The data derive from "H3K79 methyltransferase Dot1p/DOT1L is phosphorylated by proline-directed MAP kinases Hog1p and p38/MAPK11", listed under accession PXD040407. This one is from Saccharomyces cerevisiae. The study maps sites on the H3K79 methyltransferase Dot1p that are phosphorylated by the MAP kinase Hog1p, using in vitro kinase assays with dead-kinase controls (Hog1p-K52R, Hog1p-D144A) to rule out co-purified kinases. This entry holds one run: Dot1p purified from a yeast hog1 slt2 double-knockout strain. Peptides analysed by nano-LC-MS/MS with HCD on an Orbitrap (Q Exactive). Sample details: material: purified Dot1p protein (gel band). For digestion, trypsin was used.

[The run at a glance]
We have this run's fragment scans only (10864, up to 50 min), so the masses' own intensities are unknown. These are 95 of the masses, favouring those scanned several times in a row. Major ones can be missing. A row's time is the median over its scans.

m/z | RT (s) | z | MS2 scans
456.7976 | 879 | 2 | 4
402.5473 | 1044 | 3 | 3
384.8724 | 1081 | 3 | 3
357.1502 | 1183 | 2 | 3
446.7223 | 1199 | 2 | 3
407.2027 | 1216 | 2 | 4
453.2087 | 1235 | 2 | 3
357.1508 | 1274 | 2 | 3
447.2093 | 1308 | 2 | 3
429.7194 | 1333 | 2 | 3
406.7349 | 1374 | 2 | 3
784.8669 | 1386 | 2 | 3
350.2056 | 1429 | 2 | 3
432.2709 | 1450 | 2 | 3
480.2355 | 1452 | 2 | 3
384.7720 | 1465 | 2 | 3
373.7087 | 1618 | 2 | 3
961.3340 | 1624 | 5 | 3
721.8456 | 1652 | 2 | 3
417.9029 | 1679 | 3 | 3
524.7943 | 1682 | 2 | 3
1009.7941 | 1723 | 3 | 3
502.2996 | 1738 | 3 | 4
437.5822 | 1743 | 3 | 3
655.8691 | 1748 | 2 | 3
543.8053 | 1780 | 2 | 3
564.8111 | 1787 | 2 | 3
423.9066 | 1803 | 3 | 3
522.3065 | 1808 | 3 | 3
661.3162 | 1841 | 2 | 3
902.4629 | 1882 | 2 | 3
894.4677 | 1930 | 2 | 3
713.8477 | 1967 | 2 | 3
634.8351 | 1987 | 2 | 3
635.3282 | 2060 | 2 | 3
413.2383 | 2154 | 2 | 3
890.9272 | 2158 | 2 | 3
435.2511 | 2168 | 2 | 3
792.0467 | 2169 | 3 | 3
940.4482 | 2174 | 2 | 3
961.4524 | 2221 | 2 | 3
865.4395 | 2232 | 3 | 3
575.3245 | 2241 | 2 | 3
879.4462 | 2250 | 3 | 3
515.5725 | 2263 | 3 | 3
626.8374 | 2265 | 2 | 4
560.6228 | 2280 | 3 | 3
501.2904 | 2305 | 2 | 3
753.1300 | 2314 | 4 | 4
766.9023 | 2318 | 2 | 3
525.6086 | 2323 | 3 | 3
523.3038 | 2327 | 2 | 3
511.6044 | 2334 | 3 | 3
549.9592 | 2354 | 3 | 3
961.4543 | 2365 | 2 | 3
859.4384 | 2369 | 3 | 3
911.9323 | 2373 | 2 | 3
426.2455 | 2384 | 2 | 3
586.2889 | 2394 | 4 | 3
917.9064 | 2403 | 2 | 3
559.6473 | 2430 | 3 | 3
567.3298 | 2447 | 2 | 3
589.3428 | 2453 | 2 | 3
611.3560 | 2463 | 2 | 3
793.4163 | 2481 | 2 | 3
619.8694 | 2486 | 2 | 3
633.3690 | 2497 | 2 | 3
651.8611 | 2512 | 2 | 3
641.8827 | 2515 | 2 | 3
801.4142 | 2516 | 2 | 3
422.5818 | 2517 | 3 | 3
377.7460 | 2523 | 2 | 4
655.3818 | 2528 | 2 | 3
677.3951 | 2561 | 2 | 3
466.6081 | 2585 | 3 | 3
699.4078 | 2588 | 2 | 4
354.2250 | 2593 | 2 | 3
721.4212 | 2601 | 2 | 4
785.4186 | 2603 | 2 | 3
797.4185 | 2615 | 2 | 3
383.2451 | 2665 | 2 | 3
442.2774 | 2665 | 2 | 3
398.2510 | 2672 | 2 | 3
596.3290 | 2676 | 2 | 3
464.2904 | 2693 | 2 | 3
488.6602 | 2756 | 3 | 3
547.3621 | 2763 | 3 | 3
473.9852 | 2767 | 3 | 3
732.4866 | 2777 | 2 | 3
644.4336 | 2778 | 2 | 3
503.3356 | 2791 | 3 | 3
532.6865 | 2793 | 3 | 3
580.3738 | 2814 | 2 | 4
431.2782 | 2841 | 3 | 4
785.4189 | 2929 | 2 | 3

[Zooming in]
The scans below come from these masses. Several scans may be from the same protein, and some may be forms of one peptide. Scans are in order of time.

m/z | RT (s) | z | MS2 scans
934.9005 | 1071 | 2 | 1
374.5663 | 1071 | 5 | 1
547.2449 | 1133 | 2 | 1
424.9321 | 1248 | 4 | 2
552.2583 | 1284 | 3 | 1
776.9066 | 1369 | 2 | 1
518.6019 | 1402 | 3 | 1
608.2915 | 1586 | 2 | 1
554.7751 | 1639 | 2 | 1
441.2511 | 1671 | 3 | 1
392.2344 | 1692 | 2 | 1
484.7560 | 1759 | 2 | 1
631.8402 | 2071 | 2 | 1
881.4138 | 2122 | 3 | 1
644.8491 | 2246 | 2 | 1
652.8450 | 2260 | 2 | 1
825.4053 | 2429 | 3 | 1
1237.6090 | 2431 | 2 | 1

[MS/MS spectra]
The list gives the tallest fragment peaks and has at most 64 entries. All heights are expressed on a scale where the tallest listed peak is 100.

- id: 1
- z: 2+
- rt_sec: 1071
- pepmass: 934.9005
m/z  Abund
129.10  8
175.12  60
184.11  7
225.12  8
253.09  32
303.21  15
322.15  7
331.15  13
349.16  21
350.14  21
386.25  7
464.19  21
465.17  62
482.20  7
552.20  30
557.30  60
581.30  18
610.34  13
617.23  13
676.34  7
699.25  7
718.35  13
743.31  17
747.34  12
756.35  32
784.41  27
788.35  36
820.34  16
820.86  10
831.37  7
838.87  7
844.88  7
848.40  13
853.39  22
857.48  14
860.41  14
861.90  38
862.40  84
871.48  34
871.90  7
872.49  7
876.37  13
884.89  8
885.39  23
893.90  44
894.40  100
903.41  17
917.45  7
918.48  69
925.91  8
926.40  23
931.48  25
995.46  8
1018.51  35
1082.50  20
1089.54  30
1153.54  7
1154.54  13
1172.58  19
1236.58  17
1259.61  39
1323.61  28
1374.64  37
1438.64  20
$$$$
Candidate: QTHDSM(ox)ASFSSSHM(ox)KR
Probability correct: 0.99
Assigned peaks: {"175.12": "y1", "303.21": "y2", "349.16": "b3-H2O", "350.14": "b3-NH3", "386.25": "y3-CH4SO", "464.19": "b4-H2O", "465.17": "b4-NH3", "482.20": "b4", "552.20": "b5-NH3", "610.34": "y5-CH4SO", "699.25": "b6-NH3", "743.31": "y13-NH3++", "788.35": "y14-CH4SO++", "820.34": "y14++", "831.37": "y7-NH3", "848.40": "y7", "925.91": "precursor-H2O++", "926.40": "precursor-NH3++", "995.46": "y8", "1018.51": "y9-CH4SO", "1082.50": "y9", "1089.54": "y10-CH4SO", "1153.54": "y10", "1236.58": "y11-CH4SO", "1323.61": "y12-CH4SO", "1438.64": "y13-CH4SO"}

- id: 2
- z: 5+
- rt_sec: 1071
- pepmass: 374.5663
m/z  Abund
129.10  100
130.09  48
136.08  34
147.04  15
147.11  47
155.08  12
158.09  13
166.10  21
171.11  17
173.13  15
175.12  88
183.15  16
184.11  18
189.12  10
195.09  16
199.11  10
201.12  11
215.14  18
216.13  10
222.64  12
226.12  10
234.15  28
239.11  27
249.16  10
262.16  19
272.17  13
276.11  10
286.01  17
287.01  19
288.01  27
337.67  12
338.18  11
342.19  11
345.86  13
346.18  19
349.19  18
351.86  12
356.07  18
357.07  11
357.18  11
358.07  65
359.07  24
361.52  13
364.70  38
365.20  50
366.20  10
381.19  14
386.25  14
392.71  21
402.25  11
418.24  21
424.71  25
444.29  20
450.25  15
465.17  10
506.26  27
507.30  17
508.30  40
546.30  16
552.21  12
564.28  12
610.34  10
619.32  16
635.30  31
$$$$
Candidate: QTHDSM(ox)ASFSSSHM(ox)KR
Probability correct: 0.90
Assigned peaks: {"158.09": "y1-NH3", "175.12": "y1", "276.11": "b5-H2O++", "337.67": "y5++", "349.19": "y6-CH4SO++", "381.19": "y6++", "386.25": "y3-CH4SO", "392.71": "y7-CH4SO++", "424.71": "y7++", "450.25": "y3", "465.17": "b4-NH3", "552.21": "b5-NH3", "610.34": "y5-CH4SO"}

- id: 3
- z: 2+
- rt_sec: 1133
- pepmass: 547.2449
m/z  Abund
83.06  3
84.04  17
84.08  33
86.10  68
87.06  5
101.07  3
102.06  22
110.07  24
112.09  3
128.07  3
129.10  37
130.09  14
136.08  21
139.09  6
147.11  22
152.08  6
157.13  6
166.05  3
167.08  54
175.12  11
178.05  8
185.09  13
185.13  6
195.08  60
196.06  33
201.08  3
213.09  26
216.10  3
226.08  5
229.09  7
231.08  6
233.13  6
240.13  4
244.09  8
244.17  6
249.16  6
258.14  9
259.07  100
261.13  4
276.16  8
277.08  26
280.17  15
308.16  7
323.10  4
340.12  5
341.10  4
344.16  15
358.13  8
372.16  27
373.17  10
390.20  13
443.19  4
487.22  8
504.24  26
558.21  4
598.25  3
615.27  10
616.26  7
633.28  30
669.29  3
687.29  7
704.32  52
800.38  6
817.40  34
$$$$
Candidate: EM(ox)LAENNEK
Probability correct: 0.99
Assigned peaks: {"84.04": "E-H2O immonium", "84.08": "K-NH3 immonium", "86.10": "L/I immonium", "87.06": "N immonium", "102.06": "a1", "129.10": "y1-H2O", "130.09": "y1-NH3", "147.11": "y1", "157.13": "int(LA-CO)", "185.13": "int(LA)", "213.09": "b2-CH4SO", "216.10": "int(EN-CO)", "226.08": "int(EN-H2O)", "229.09": "int(NN)", "233.13": "int(M(ox)L-CO)", "244.09": "int(EN)", "258.14": "y2-H2O", "259.07": "b2-H2O", "261.13": "int(M(ox)L)", "276.16": "y2", "277.08": "b2", "340.12": "int(ENN-H2O)", "358.13": "int(ENN)", "372.16": "b3-H2O", "373.17": "y3-NH3", "390.20": "y3", "443.19": "b4-H2O", "487.22": "y4-NH3", "504.24": "y4", "615.27": "y5-H2O", "633.28": "y5", "687.29": "y6-NH3", "704.32": "y6", "800.38": "y7-NH3", "817.40": "y7"}

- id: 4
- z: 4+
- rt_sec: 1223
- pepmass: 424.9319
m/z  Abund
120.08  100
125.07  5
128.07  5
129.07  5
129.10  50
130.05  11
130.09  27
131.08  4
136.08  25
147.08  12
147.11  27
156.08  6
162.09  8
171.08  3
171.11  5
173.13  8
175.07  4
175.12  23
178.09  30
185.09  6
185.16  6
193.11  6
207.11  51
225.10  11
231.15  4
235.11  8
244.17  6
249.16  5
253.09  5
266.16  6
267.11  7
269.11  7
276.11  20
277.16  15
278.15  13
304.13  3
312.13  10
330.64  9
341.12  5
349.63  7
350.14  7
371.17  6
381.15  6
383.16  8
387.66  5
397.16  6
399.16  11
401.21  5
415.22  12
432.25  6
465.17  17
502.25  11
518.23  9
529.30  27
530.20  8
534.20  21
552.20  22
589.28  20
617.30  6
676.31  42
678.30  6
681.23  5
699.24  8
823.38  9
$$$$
Candidate: QTHDSM(ox)ASFSSSHMK
Probability correct: 0.99
Assigned peaks: {"120.08": "F immonium", "129.10": "y1-H2O", "130.09": "y1-NH3", "147.08": "int(SS-CO)", "147.11": "y1", "175.07": "int(SS)", "207.11": "int(SF-CO)", "225.10": "int(SH)", "235.11": "int(SF)", "253.09": "int(HD)", "269.11": "int(HM)", "276.11": "b5-H2O++", "278.15": "y2", "312.13": "int(SSH)", "349.63": "b6-H2O++", "350.14": "b3-NH3", "399.16": "int(SSSH)", "415.22": "y3", "465.17": "b4-NH3", "552.20": "b5-NH3", "589.28": "y5", "676.31": "y6", "699.24": "b6-NH3", "823.38": "y7"}

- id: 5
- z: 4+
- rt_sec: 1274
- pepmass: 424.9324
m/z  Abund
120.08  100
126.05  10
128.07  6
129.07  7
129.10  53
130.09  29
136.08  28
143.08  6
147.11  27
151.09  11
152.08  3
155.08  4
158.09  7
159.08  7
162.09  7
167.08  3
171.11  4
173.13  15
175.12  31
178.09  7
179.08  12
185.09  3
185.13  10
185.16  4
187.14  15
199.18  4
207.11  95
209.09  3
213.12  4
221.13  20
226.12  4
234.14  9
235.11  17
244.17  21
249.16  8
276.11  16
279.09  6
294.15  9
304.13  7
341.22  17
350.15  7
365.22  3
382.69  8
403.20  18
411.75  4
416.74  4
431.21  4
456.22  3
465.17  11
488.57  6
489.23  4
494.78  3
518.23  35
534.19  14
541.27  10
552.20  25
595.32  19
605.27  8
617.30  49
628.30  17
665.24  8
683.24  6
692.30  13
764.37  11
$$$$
Candidate: QTHDSMASFSSSHM(ox)K
Probability correct: 0.90
Assigned peaks: {"120.08": "F immonium", "129.10": "y1-H2O", "130.09": "y1-NH3", "147.11": "y1", "276.11": "b5-H2O++", "294.15": "y2", "350.15": "b3-NH3", "431.21": "y3", "465.17": "b4-NH3", "518.23": "y4", "541.27": "y5-CH4SO", "552.20": "b5-NH3", "605.27": "y5", "628.30": "y6-CH4SO", "683.24": "b6-NH3", "692.30": "y6"}

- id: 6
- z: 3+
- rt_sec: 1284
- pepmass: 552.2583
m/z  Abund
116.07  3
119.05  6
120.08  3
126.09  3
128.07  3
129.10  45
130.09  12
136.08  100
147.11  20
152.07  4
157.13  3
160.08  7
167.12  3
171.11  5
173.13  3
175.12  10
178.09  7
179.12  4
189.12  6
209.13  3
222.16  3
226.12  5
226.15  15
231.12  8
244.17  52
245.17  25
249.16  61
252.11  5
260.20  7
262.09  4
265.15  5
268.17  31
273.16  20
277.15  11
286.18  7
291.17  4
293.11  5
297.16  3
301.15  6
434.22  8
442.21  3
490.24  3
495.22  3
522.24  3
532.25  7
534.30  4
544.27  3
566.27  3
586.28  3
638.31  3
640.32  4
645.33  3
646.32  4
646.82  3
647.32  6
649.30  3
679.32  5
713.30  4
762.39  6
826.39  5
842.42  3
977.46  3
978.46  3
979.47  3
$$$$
Candidate: unassigned

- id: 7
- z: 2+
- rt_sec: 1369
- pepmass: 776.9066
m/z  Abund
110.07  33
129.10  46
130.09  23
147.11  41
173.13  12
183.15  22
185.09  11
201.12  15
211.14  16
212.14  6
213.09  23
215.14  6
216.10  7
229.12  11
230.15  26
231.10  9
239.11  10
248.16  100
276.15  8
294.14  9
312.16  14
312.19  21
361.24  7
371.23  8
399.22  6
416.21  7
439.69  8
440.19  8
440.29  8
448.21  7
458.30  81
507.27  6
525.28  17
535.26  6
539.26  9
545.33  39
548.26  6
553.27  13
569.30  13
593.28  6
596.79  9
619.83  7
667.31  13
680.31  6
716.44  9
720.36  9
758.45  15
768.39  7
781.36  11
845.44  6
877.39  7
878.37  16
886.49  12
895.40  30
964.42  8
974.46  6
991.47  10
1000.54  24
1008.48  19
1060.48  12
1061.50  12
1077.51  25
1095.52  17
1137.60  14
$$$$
Candidate: ISNTHNNNISPITK
Probability correct: 0.99
Assigned peaks: {"110.07": "H immonium", "129.10": "y1-H2O", "130.09": "y1-NH3", "147.11": "y1", "173.13": "a2", "183.15": "int(PI-CO)", "185.09": "int(SP)", "201.12": "b2", "211.14": "int(PI)", "215.14": "int(IT)", "216.10": "int(NT)", "230.15": "y2-H2O", "239.11": "int(TH)", "248.16": "y2", "312.19": "int(PIT)", "361.24": "y3", "399.22": "int(SPIT)", "416.21": "b4", "439.69": "b8-NH3++", "440.19": "int(SNTH)", "440.29": "y4-H2O", "448.21": "b8++", "458.30": "y4", "525.28": "a5", "535.26": "b5-H2O", "539.26": "b10-H2O++", "545.33": "y5", "548.26": "b10++", "553.27": "b5", "569.30": "y10++", "596.79": "b11++", "619.83": "y11++", "667.31": "b6", "720.36": "y13++", "768.39": "precursor-NH3++", "781.36": "b7", "877.39": "b8-H2O", "878.37": "b8-NH3", "886.49": "y8", "895.40": "b8", "991.47": "b9-NH3", "1000.54": "y9", "1008.48": "b9", "1077.51": "b10-H2O", "1095.52": "b10", "1137.60": "y10"}

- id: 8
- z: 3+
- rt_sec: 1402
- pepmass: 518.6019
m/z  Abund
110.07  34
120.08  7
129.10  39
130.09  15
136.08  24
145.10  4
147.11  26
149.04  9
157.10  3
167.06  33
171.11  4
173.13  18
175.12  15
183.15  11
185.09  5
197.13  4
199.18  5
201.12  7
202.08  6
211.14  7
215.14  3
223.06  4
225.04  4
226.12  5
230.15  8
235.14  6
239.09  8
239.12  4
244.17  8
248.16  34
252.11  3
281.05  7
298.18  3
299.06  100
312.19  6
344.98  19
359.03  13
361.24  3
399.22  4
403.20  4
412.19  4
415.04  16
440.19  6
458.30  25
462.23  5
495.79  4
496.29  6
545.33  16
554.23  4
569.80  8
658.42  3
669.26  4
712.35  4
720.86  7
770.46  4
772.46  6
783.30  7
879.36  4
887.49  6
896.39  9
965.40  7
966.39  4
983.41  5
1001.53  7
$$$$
Compared with scan 7, this peptide measures about 0.99 Da heavier. Shared peaks include that scan's b2, y1, y2, y3, y4 and y5. Moved by the same mass, divided by the ion's charge: scan 7's b8 to 896.39, y8 to 887.49, y9 to 1001.53, y10++ to 569.80, y13++ to 720.86.
Candidate: ISNTHNN(deam)NISPITK
Probability correct: 0.70
Also possible: ISNTHN(deam)NNISPITK (prob. 0.20); ISNTHNNN(deam)ISPITK (prob. 0.05)
These differ only in where the modification sits.
Assigned peaks (first sequence): {"110.07": "H immonium", "129.10": "y1-H2O", "130.09": "y1-NH3", "147.11": "y1", "173.13": "a2", "201.12": "b2", "230.15": "y2-H2O", "248.16": "y2", "298.18": "int(ISP)", "312.19": "int(PIT)", "361.24": "y3", "399.22": "int(SPIT)", "440.19": "b8-NH3++", "458.30": "y4", "545.33": "y5", "569.80": "y10++", "658.42": "y6", "712.35": "y13-NH3++", "720.86": "y13++", "772.46": "y7", "879.36": "b8-NH3", "887.49": "y8", "896.39": "b8", "1001.53": "y9"}

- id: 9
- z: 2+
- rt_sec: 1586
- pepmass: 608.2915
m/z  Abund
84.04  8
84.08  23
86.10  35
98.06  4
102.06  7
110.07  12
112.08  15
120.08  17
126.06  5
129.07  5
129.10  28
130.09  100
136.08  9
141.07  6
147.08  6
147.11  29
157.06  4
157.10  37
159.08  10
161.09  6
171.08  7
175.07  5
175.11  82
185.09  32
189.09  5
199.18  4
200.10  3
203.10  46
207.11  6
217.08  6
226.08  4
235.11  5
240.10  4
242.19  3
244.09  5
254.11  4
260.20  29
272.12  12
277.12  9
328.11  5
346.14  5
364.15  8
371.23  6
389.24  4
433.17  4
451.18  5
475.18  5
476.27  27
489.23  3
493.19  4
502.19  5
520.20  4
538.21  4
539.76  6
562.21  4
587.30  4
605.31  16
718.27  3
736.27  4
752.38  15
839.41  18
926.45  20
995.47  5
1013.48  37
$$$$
Candidate: TTSSSFESEIK
Probability correct: 0.99
Assigned peaks: {"84.04": "E-H2O immonium", "84.08": "K-NH3 immonium", "86.10": "L/I immonium", "102.06": "E immonium", "120.08": "F immonium", "129.10": "y1-H2O", "130.09": "y1-NH3", "147.08": "int(SS-CO)", "147.11": "y1", "157.06": "int(SS-H2O)", "161.09": "int(TS-CO)", "171.08": "int(TS-H2O)", "175.07": "int(SS)", "175.11": "a2", "185.09": "b2-H2O", "189.09": "int(TS)", "203.10": "b2", "207.11": "int(SF-CO)", "217.08": "int(ES)", "235.11": "int(SF)", "242.19": "y2-H2O", "260.20": "y2", "272.12": "b3-H2O", "277.12": "int(FE)", "364.15": "int(SFE)", "371.23": "y3-H2O", "389.24": "y3", "451.18": "int(SSFE)", "476.27": "y4", "493.19": "int(FESE)", "587.30": "y5-H2O", "605.31": "y5", "752.38": "y6", "839.41": "y7", "926.45": "y8", "995.47": "y9-H2O", "1013.48": "y9"}

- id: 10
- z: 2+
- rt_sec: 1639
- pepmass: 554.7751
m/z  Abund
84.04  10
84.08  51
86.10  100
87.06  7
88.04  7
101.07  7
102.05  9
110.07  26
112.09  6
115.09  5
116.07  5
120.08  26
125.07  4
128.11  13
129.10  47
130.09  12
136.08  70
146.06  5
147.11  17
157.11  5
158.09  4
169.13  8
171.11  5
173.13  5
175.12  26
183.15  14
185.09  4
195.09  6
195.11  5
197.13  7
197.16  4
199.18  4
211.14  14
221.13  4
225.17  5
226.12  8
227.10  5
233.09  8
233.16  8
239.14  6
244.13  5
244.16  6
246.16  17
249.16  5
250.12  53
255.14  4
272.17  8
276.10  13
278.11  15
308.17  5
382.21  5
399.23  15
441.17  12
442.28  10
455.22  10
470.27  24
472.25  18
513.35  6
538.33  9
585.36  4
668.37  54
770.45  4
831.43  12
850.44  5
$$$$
Candidate: NYYPVPEAR
Probability correct: 0.99
Assigned peaks: {"84.04": "E-H2O immonium", "87.06": "a1", "102.05": "E immonium", "112.09": "R-NH3 immonium", "136.08": "Y immonium", "157.11": "y1-H2O", "158.09": "y1-NH3", "175.12": "y1", "246.16": "y2", "250.12": "a2", "278.11": "b2", "441.17": "b3", "455.22": "y4-NH3", "472.25": "y4", "668.37": "y6", "831.43": "y7"}

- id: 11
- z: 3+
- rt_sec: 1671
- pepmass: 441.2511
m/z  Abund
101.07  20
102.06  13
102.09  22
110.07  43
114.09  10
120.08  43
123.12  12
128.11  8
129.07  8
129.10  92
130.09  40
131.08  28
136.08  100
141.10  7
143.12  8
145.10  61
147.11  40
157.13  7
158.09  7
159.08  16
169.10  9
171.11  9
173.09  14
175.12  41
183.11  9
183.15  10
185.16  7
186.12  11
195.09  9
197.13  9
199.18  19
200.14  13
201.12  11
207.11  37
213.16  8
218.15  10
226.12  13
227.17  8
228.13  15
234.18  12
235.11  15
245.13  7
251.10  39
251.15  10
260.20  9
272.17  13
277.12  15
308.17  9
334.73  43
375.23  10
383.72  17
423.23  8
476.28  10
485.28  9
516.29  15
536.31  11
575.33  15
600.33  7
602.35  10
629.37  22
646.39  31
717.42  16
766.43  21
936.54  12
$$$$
Candidate: TAGGVGLHINNIR
Probability correct: 0.99
Assigned peaks: {"110.07": "H immonium", "145.10": "a2", "158.09": "y1-NH3", "173.09": "b2", "175.12": "y1", "308.17": "int(GLH)", "383.72": "y6++", "516.29": "y4", "575.33": "y11++", "629.37": "y5", "766.43": "y6", "936.54": "y8"}

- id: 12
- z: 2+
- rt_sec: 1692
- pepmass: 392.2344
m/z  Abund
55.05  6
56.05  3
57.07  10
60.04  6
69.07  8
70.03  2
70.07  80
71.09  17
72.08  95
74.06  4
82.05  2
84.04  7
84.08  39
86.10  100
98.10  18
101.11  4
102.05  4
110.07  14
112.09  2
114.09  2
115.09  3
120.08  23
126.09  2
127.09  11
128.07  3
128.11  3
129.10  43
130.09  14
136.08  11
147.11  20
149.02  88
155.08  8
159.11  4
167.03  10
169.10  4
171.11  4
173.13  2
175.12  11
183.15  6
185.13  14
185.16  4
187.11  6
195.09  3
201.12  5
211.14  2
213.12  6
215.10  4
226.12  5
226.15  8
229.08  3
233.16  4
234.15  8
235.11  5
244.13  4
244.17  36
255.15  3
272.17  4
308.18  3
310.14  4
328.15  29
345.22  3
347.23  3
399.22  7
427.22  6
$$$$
Candidate: (+26)-VSDVLPK
Probability correct: 0.90
Assigned peaks: {"60.04": "S immonium", "70.07": "P immonium", "72.08": "V immonium", "84.08": "K-NH3 immonium", "86.10": "L/I immonium", "98.10": "a1", "101.11": "K immonium", "126.09": "b1", "129.10": "y1-H2O", "130.09": "y1-NH3", "147.11": "y1", "183.15": "int(LP-CO)", "185.13": "a2", "187.11": "int(DV-CO)", "211.14": "int(LP)", "213.12": "b2", "215.10": "int(DV)", "226.15": "y2-H2O", "244.17": "y2", "310.14": "b3-H2O", "328.15": "b3", "399.22": "a4", "427.22": "b4"}

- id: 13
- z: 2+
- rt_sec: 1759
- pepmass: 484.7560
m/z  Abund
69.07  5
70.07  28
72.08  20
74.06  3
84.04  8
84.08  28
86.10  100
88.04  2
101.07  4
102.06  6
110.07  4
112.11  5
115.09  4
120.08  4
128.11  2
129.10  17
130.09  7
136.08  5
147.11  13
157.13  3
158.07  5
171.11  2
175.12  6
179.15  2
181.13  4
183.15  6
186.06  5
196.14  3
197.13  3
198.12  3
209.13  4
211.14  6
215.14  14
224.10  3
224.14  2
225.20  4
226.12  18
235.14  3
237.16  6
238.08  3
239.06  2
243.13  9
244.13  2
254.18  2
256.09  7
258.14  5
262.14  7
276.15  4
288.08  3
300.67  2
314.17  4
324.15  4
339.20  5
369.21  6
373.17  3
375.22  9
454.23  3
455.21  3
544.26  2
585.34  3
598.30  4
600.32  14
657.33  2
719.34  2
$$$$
Candidate: unassigned

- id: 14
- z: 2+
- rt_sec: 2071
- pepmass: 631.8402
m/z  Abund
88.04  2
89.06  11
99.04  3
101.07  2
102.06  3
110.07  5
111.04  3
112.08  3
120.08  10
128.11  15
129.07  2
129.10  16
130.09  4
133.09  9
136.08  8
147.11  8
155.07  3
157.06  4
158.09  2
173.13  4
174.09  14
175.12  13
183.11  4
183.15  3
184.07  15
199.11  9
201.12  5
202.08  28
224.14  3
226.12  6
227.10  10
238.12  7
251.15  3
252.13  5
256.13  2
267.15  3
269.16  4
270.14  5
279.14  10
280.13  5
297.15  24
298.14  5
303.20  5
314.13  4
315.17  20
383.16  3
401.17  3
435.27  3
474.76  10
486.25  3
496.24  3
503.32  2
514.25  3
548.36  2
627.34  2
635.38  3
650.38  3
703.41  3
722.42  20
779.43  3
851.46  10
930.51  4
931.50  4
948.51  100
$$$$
Candidate: NSIPESSILFR
Probability correct: 0.99
Assigned peaks: {"102.06": "E immonium", "120.08": "F immonium", "158.09": "y1-NH3", "173.13": "int(SI-CO)", "174.09": "a2", "175.12": "y1", "183.11": "int(SI-H2O)", "184.07": "b2-H2O", "199.11": "int(PE-CO)", "201.12": "int(SI)", "202.08": "b2", "227.10": "int(PE)", "297.15": "b3-H2O", "298.14": "b3-NH3", "314.13": "int(PES)", "315.17": "b3", "401.17": "int(PESS)", "435.27": "y3", "474.76": "y8++", "514.25": "int(PESSI)", "548.36": "y4", "627.34": "int(PESSIL)", "635.38": "y5", "722.42": "y6", "851.46": "y7", "948.51": "y8"}

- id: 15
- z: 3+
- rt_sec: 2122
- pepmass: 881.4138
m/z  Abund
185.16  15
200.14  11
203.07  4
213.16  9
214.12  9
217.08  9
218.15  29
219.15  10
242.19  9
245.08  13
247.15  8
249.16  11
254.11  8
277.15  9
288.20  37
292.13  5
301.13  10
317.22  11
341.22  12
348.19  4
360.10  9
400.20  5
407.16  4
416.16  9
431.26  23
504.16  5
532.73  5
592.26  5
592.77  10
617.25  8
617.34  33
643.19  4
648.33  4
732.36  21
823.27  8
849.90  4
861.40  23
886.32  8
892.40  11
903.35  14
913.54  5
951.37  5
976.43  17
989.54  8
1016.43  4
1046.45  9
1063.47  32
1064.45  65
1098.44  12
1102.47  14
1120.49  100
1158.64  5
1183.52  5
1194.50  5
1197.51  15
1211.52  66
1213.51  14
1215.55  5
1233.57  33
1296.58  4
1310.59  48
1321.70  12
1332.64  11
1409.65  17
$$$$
Candidate: IKYQDEDGDFVVLGSDEDWNVAK
Probability correct: 0.99
Assigned peaks: {"185.16": "int(VL-CO)", "200.14": "y2-H2O", "203.07": "int(SD)", "213.16": "int(VL)", "214.12": "int(NV)", "217.08": "int(DE-CO)", "218.15": "y2", "219.15": "int(FV-CO)", "242.19": "b2", "245.08": "int(DE)", "247.15": "int(FV)", "292.13": "int(YQ)", "301.13": "int(WN)", "317.22": "y3", "360.10": "int(DED)", "400.20": "int(WNV)", "407.16": "int(YQD)", "416.16": "int(DWN)", "431.26": "y4", "532.73": "b9++", "617.34": "y5", "648.33": "b5", "732.36": "y6", "861.40": "y7", "892.40": "b7", "976.43": "y8", "1046.45": "b9-H2O", "1063.47": "y9", "1064.45": "b9", "1102.47": "y10-H2O", "1120.49": "y10", "1183.52": "a10", "1194.50": "b10-NH3", "1211.52": "b10", "1215.55": "y11-H2O", "1233.57": "y11", "1310.59": "b11", "1332.64": "y12", "1409.65": "b12"}

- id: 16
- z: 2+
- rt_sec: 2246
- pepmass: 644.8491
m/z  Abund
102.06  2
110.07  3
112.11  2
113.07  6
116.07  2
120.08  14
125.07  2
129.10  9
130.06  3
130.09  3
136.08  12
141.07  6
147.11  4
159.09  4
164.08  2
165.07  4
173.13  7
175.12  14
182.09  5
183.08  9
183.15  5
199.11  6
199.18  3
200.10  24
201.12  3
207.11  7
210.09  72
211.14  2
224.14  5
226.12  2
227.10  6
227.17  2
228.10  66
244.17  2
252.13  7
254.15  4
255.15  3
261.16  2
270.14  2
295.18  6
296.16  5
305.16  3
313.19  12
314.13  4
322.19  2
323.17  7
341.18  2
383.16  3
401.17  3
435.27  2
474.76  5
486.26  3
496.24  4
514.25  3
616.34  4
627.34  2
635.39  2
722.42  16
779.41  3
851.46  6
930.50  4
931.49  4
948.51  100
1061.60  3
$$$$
Relative to scan 14, this peptide measures about 26.02 Da heavier. Shared peaks include scan 14's y1, y3, y5, y6, y7, y8 and y8++. Shifted by that mass: scan 14's b2 to 228.10, b3 to 341.18.
Candidate: (+26)-NSIPESSILFR
Probability correct: 0.85
Assigned peaks: {"102.06": "E immonium", "113.07": "a1", "120.08": "F immonium", "141.07": "b1", "173.13": "int(SI-CO)", "175.12": "y1", "183.15": "int(IP-CO)", "199.18": "int(IL-CO)", "200.10": "a2", "201.12": "int(SI)", "210.09": "b2-H2O", "211.14": "int(IP)", "227.17": "int(IL)", "228.10": "b2", "305.16": "y2-NH3", "313.19": "a3", "314.13": "int(PES)", "322.19": "y2", "323.17": "b3-H2O", "341.18": "b3", "401.17": "int(PESS)", "435.27": "y3", "474.76": "y8++", "514.25": "int(PESSI)", "635.39": "y5", "722.42": "y6", "851.46": "y7", "930.50": "y8-H2O", "931.49": "y8-NH3", "948.51": "y8", "1061.60": "y9"}

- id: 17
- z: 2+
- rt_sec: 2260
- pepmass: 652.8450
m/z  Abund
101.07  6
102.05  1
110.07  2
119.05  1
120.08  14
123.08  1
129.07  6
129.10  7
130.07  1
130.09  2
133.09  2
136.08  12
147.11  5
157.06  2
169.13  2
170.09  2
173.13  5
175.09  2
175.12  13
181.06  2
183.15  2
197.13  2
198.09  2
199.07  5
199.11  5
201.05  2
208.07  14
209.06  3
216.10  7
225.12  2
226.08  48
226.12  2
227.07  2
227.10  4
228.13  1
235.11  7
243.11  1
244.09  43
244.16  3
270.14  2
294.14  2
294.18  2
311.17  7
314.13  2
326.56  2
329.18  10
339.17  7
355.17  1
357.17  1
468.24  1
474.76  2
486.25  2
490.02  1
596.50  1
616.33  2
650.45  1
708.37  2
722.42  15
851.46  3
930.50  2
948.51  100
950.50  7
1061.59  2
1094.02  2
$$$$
Relative to scan 14, this peptide measures about 42.01 Da heavier. The peaks in common include scan 14's y1, y6, y7, y8 and y8++. Moved by the same mass: scan 14's b2 to 244.09, b3 to 357.17.
Candidate: (ac)-NSIPESSILFR
Probability correct: 0.90
Assigned peaks: {"102.05": "E immonium", "120.08": "F immonium", "129.07": "a1", "157.06": "b1", "175.12": "y1", "199.11": "int(PE-CO)", "216.10": "a2", "226.08": "b2-H2O", "227.07": "b2-NH3", "227.10": "int(PE)", "244.09": "b2", "314.13": "int(PES)", "329.18": "a3", "339.17": "b3-H2O", "357.17": "b3", "474.76": "y8++", "722.42": "y6", "851.46": "y7", "930.50": "y8-H2O", "948.51": "y8", "1061.59": "y9"}

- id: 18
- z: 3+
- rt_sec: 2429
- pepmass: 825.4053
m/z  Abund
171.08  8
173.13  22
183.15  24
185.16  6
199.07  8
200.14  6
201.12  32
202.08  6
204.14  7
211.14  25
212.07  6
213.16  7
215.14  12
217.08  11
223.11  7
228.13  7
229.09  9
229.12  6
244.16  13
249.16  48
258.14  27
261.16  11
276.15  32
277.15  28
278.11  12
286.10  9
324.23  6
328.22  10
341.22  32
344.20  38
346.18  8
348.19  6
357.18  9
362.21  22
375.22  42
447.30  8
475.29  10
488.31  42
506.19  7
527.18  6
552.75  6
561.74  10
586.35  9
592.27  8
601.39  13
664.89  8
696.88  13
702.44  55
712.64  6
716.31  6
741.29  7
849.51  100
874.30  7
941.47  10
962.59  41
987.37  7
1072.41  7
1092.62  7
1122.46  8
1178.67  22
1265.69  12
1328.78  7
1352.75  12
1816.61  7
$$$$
Candidate: ISYNNNSNNTSSSEIFTLLVEK
Probability correct: 0.99
Assigned peaks: {"173.13": "a2", "185.16": "int(LV-CO)", "199.07": "int(SE-H2O)", "201.12": "b2", "202.08": "int(NS)", "213.16": "int(LV)", "215.14": "int(TL)", "217.08": "int(SE)", "229.09": "int(NN)", "229.12": "int(VE)", "258.14": "y2-H2O", "261.16": "int(IF)", "276.15": "y2", "278.11": "int(YN)", "328.22": "int(TLL)", "344.20": "int(IFT-H2O)", "346.18": "b3-H2O", "362.21": "int(IFT)", "375.22": "y3", "475.29": "int(IFTL)", "488.31": "y4", "592.27": "b5", "601.39": "y5", "702.44": "y6", "849.51": "y7", "962.59": "y8", "1178.67": "y10", "1265.69": "y11"}

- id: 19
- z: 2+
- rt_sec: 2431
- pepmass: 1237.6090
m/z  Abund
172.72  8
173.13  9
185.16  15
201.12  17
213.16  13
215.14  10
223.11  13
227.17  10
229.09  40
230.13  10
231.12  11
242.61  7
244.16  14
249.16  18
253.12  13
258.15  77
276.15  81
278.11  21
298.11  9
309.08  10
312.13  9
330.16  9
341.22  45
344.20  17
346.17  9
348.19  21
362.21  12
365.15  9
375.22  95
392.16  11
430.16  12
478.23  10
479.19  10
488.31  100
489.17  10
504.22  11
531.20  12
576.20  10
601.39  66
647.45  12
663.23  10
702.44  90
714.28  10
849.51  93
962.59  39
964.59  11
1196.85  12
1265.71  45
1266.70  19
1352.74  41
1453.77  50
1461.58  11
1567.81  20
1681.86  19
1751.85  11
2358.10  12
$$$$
Same neutral mass as scan 18, in a different charge state and at about the same time. Shared peaks include scan 18's y2, y3, y4, y5, y6, y7, y8 and y11.
Candidate: ISYNNNSNNTSSSEIFTLLVEK
Probability correct: 0.99
Assigned peaks: {"173.13": "a2", "185.16": "int(LV-CO)", "201.12": "b2", "213.16": "int(LV)", "215.14": "int(TL)", "227.17": "int(LL)", "229.09": "int(NN)", "258.15": "y2-H2O", "276.15": "y2", "278.11": "int(YN)", "346.17": "b3-H2O", "375.22": "y3", "392.16": "int(YNN)", "478.23": "b4", "479.19": "int(SYNN)", "488.31": "y4", "601.39": "y5", "702.44": "y6", "849.51": "y7", "962.59": "y8", "1265.71": "y11", "1352.74": "y12", "1453.77": "y13", "1567.81": "y14", "1681.86": "y15", "1751.85": "y16-NH3"}

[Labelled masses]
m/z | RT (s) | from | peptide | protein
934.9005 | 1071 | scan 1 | QTHDSM(ox)ASFSSSHM(ox)KR | CDC24
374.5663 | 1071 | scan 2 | QTHDSM(ox)ASFSSSHM(ox)KR | CDC24
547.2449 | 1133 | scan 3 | EM(ox)LAENNEK | CDC24
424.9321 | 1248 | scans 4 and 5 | QTHDSM(ox)ASFSSSHMK | CDC24
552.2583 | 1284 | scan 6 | unlabelled | -
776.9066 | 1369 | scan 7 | ISNTHNNNISPITK | CDC24
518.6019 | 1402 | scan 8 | ISNTHNN(deam)NISPITK (site uncertain) | CDC24
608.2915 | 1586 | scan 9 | TTSSSFESEIK | CDC24
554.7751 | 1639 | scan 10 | NYYPVPEAR | RNR3
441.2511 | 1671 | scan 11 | TAGGVGLHINNIR | RNR3
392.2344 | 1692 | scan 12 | (+26)-VSDVLPK | CDC24
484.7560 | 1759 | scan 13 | unlabelled | -
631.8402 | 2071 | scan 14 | NSIPESSILFR | CDC24
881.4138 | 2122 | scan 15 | IKYQDEDGDFVVLGSDEDWNVAK | CDC24
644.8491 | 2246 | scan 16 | (+26)-NSIPESSILFR | CDC24
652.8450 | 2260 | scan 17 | (ac)-NSIPESSILFR | CDC24
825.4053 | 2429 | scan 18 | ISYNNNSNNTSSSEIFTLLVEK | CDC24
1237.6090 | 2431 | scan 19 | ISYNNNSNNTSSSEIFTLLVEK | CDC24

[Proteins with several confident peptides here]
- Scans 1, 2, 3, 4, 5, 7, 8, 9, 12, 14, 15, 16, 17, 18 and 19: 9 peptides of Cell division control protein 24 (CDC24, P11433). These scans cover residues 712-734, 737-747, 755-787 and 802-847 of its 854 residues.
- Scans 10 and 11: 2 peptides of Ribonucleoside-diphosphate reductase large chain 2 (RNR3, P21672). These scans cover residues 244-256 and 488-496 of its 869 residues.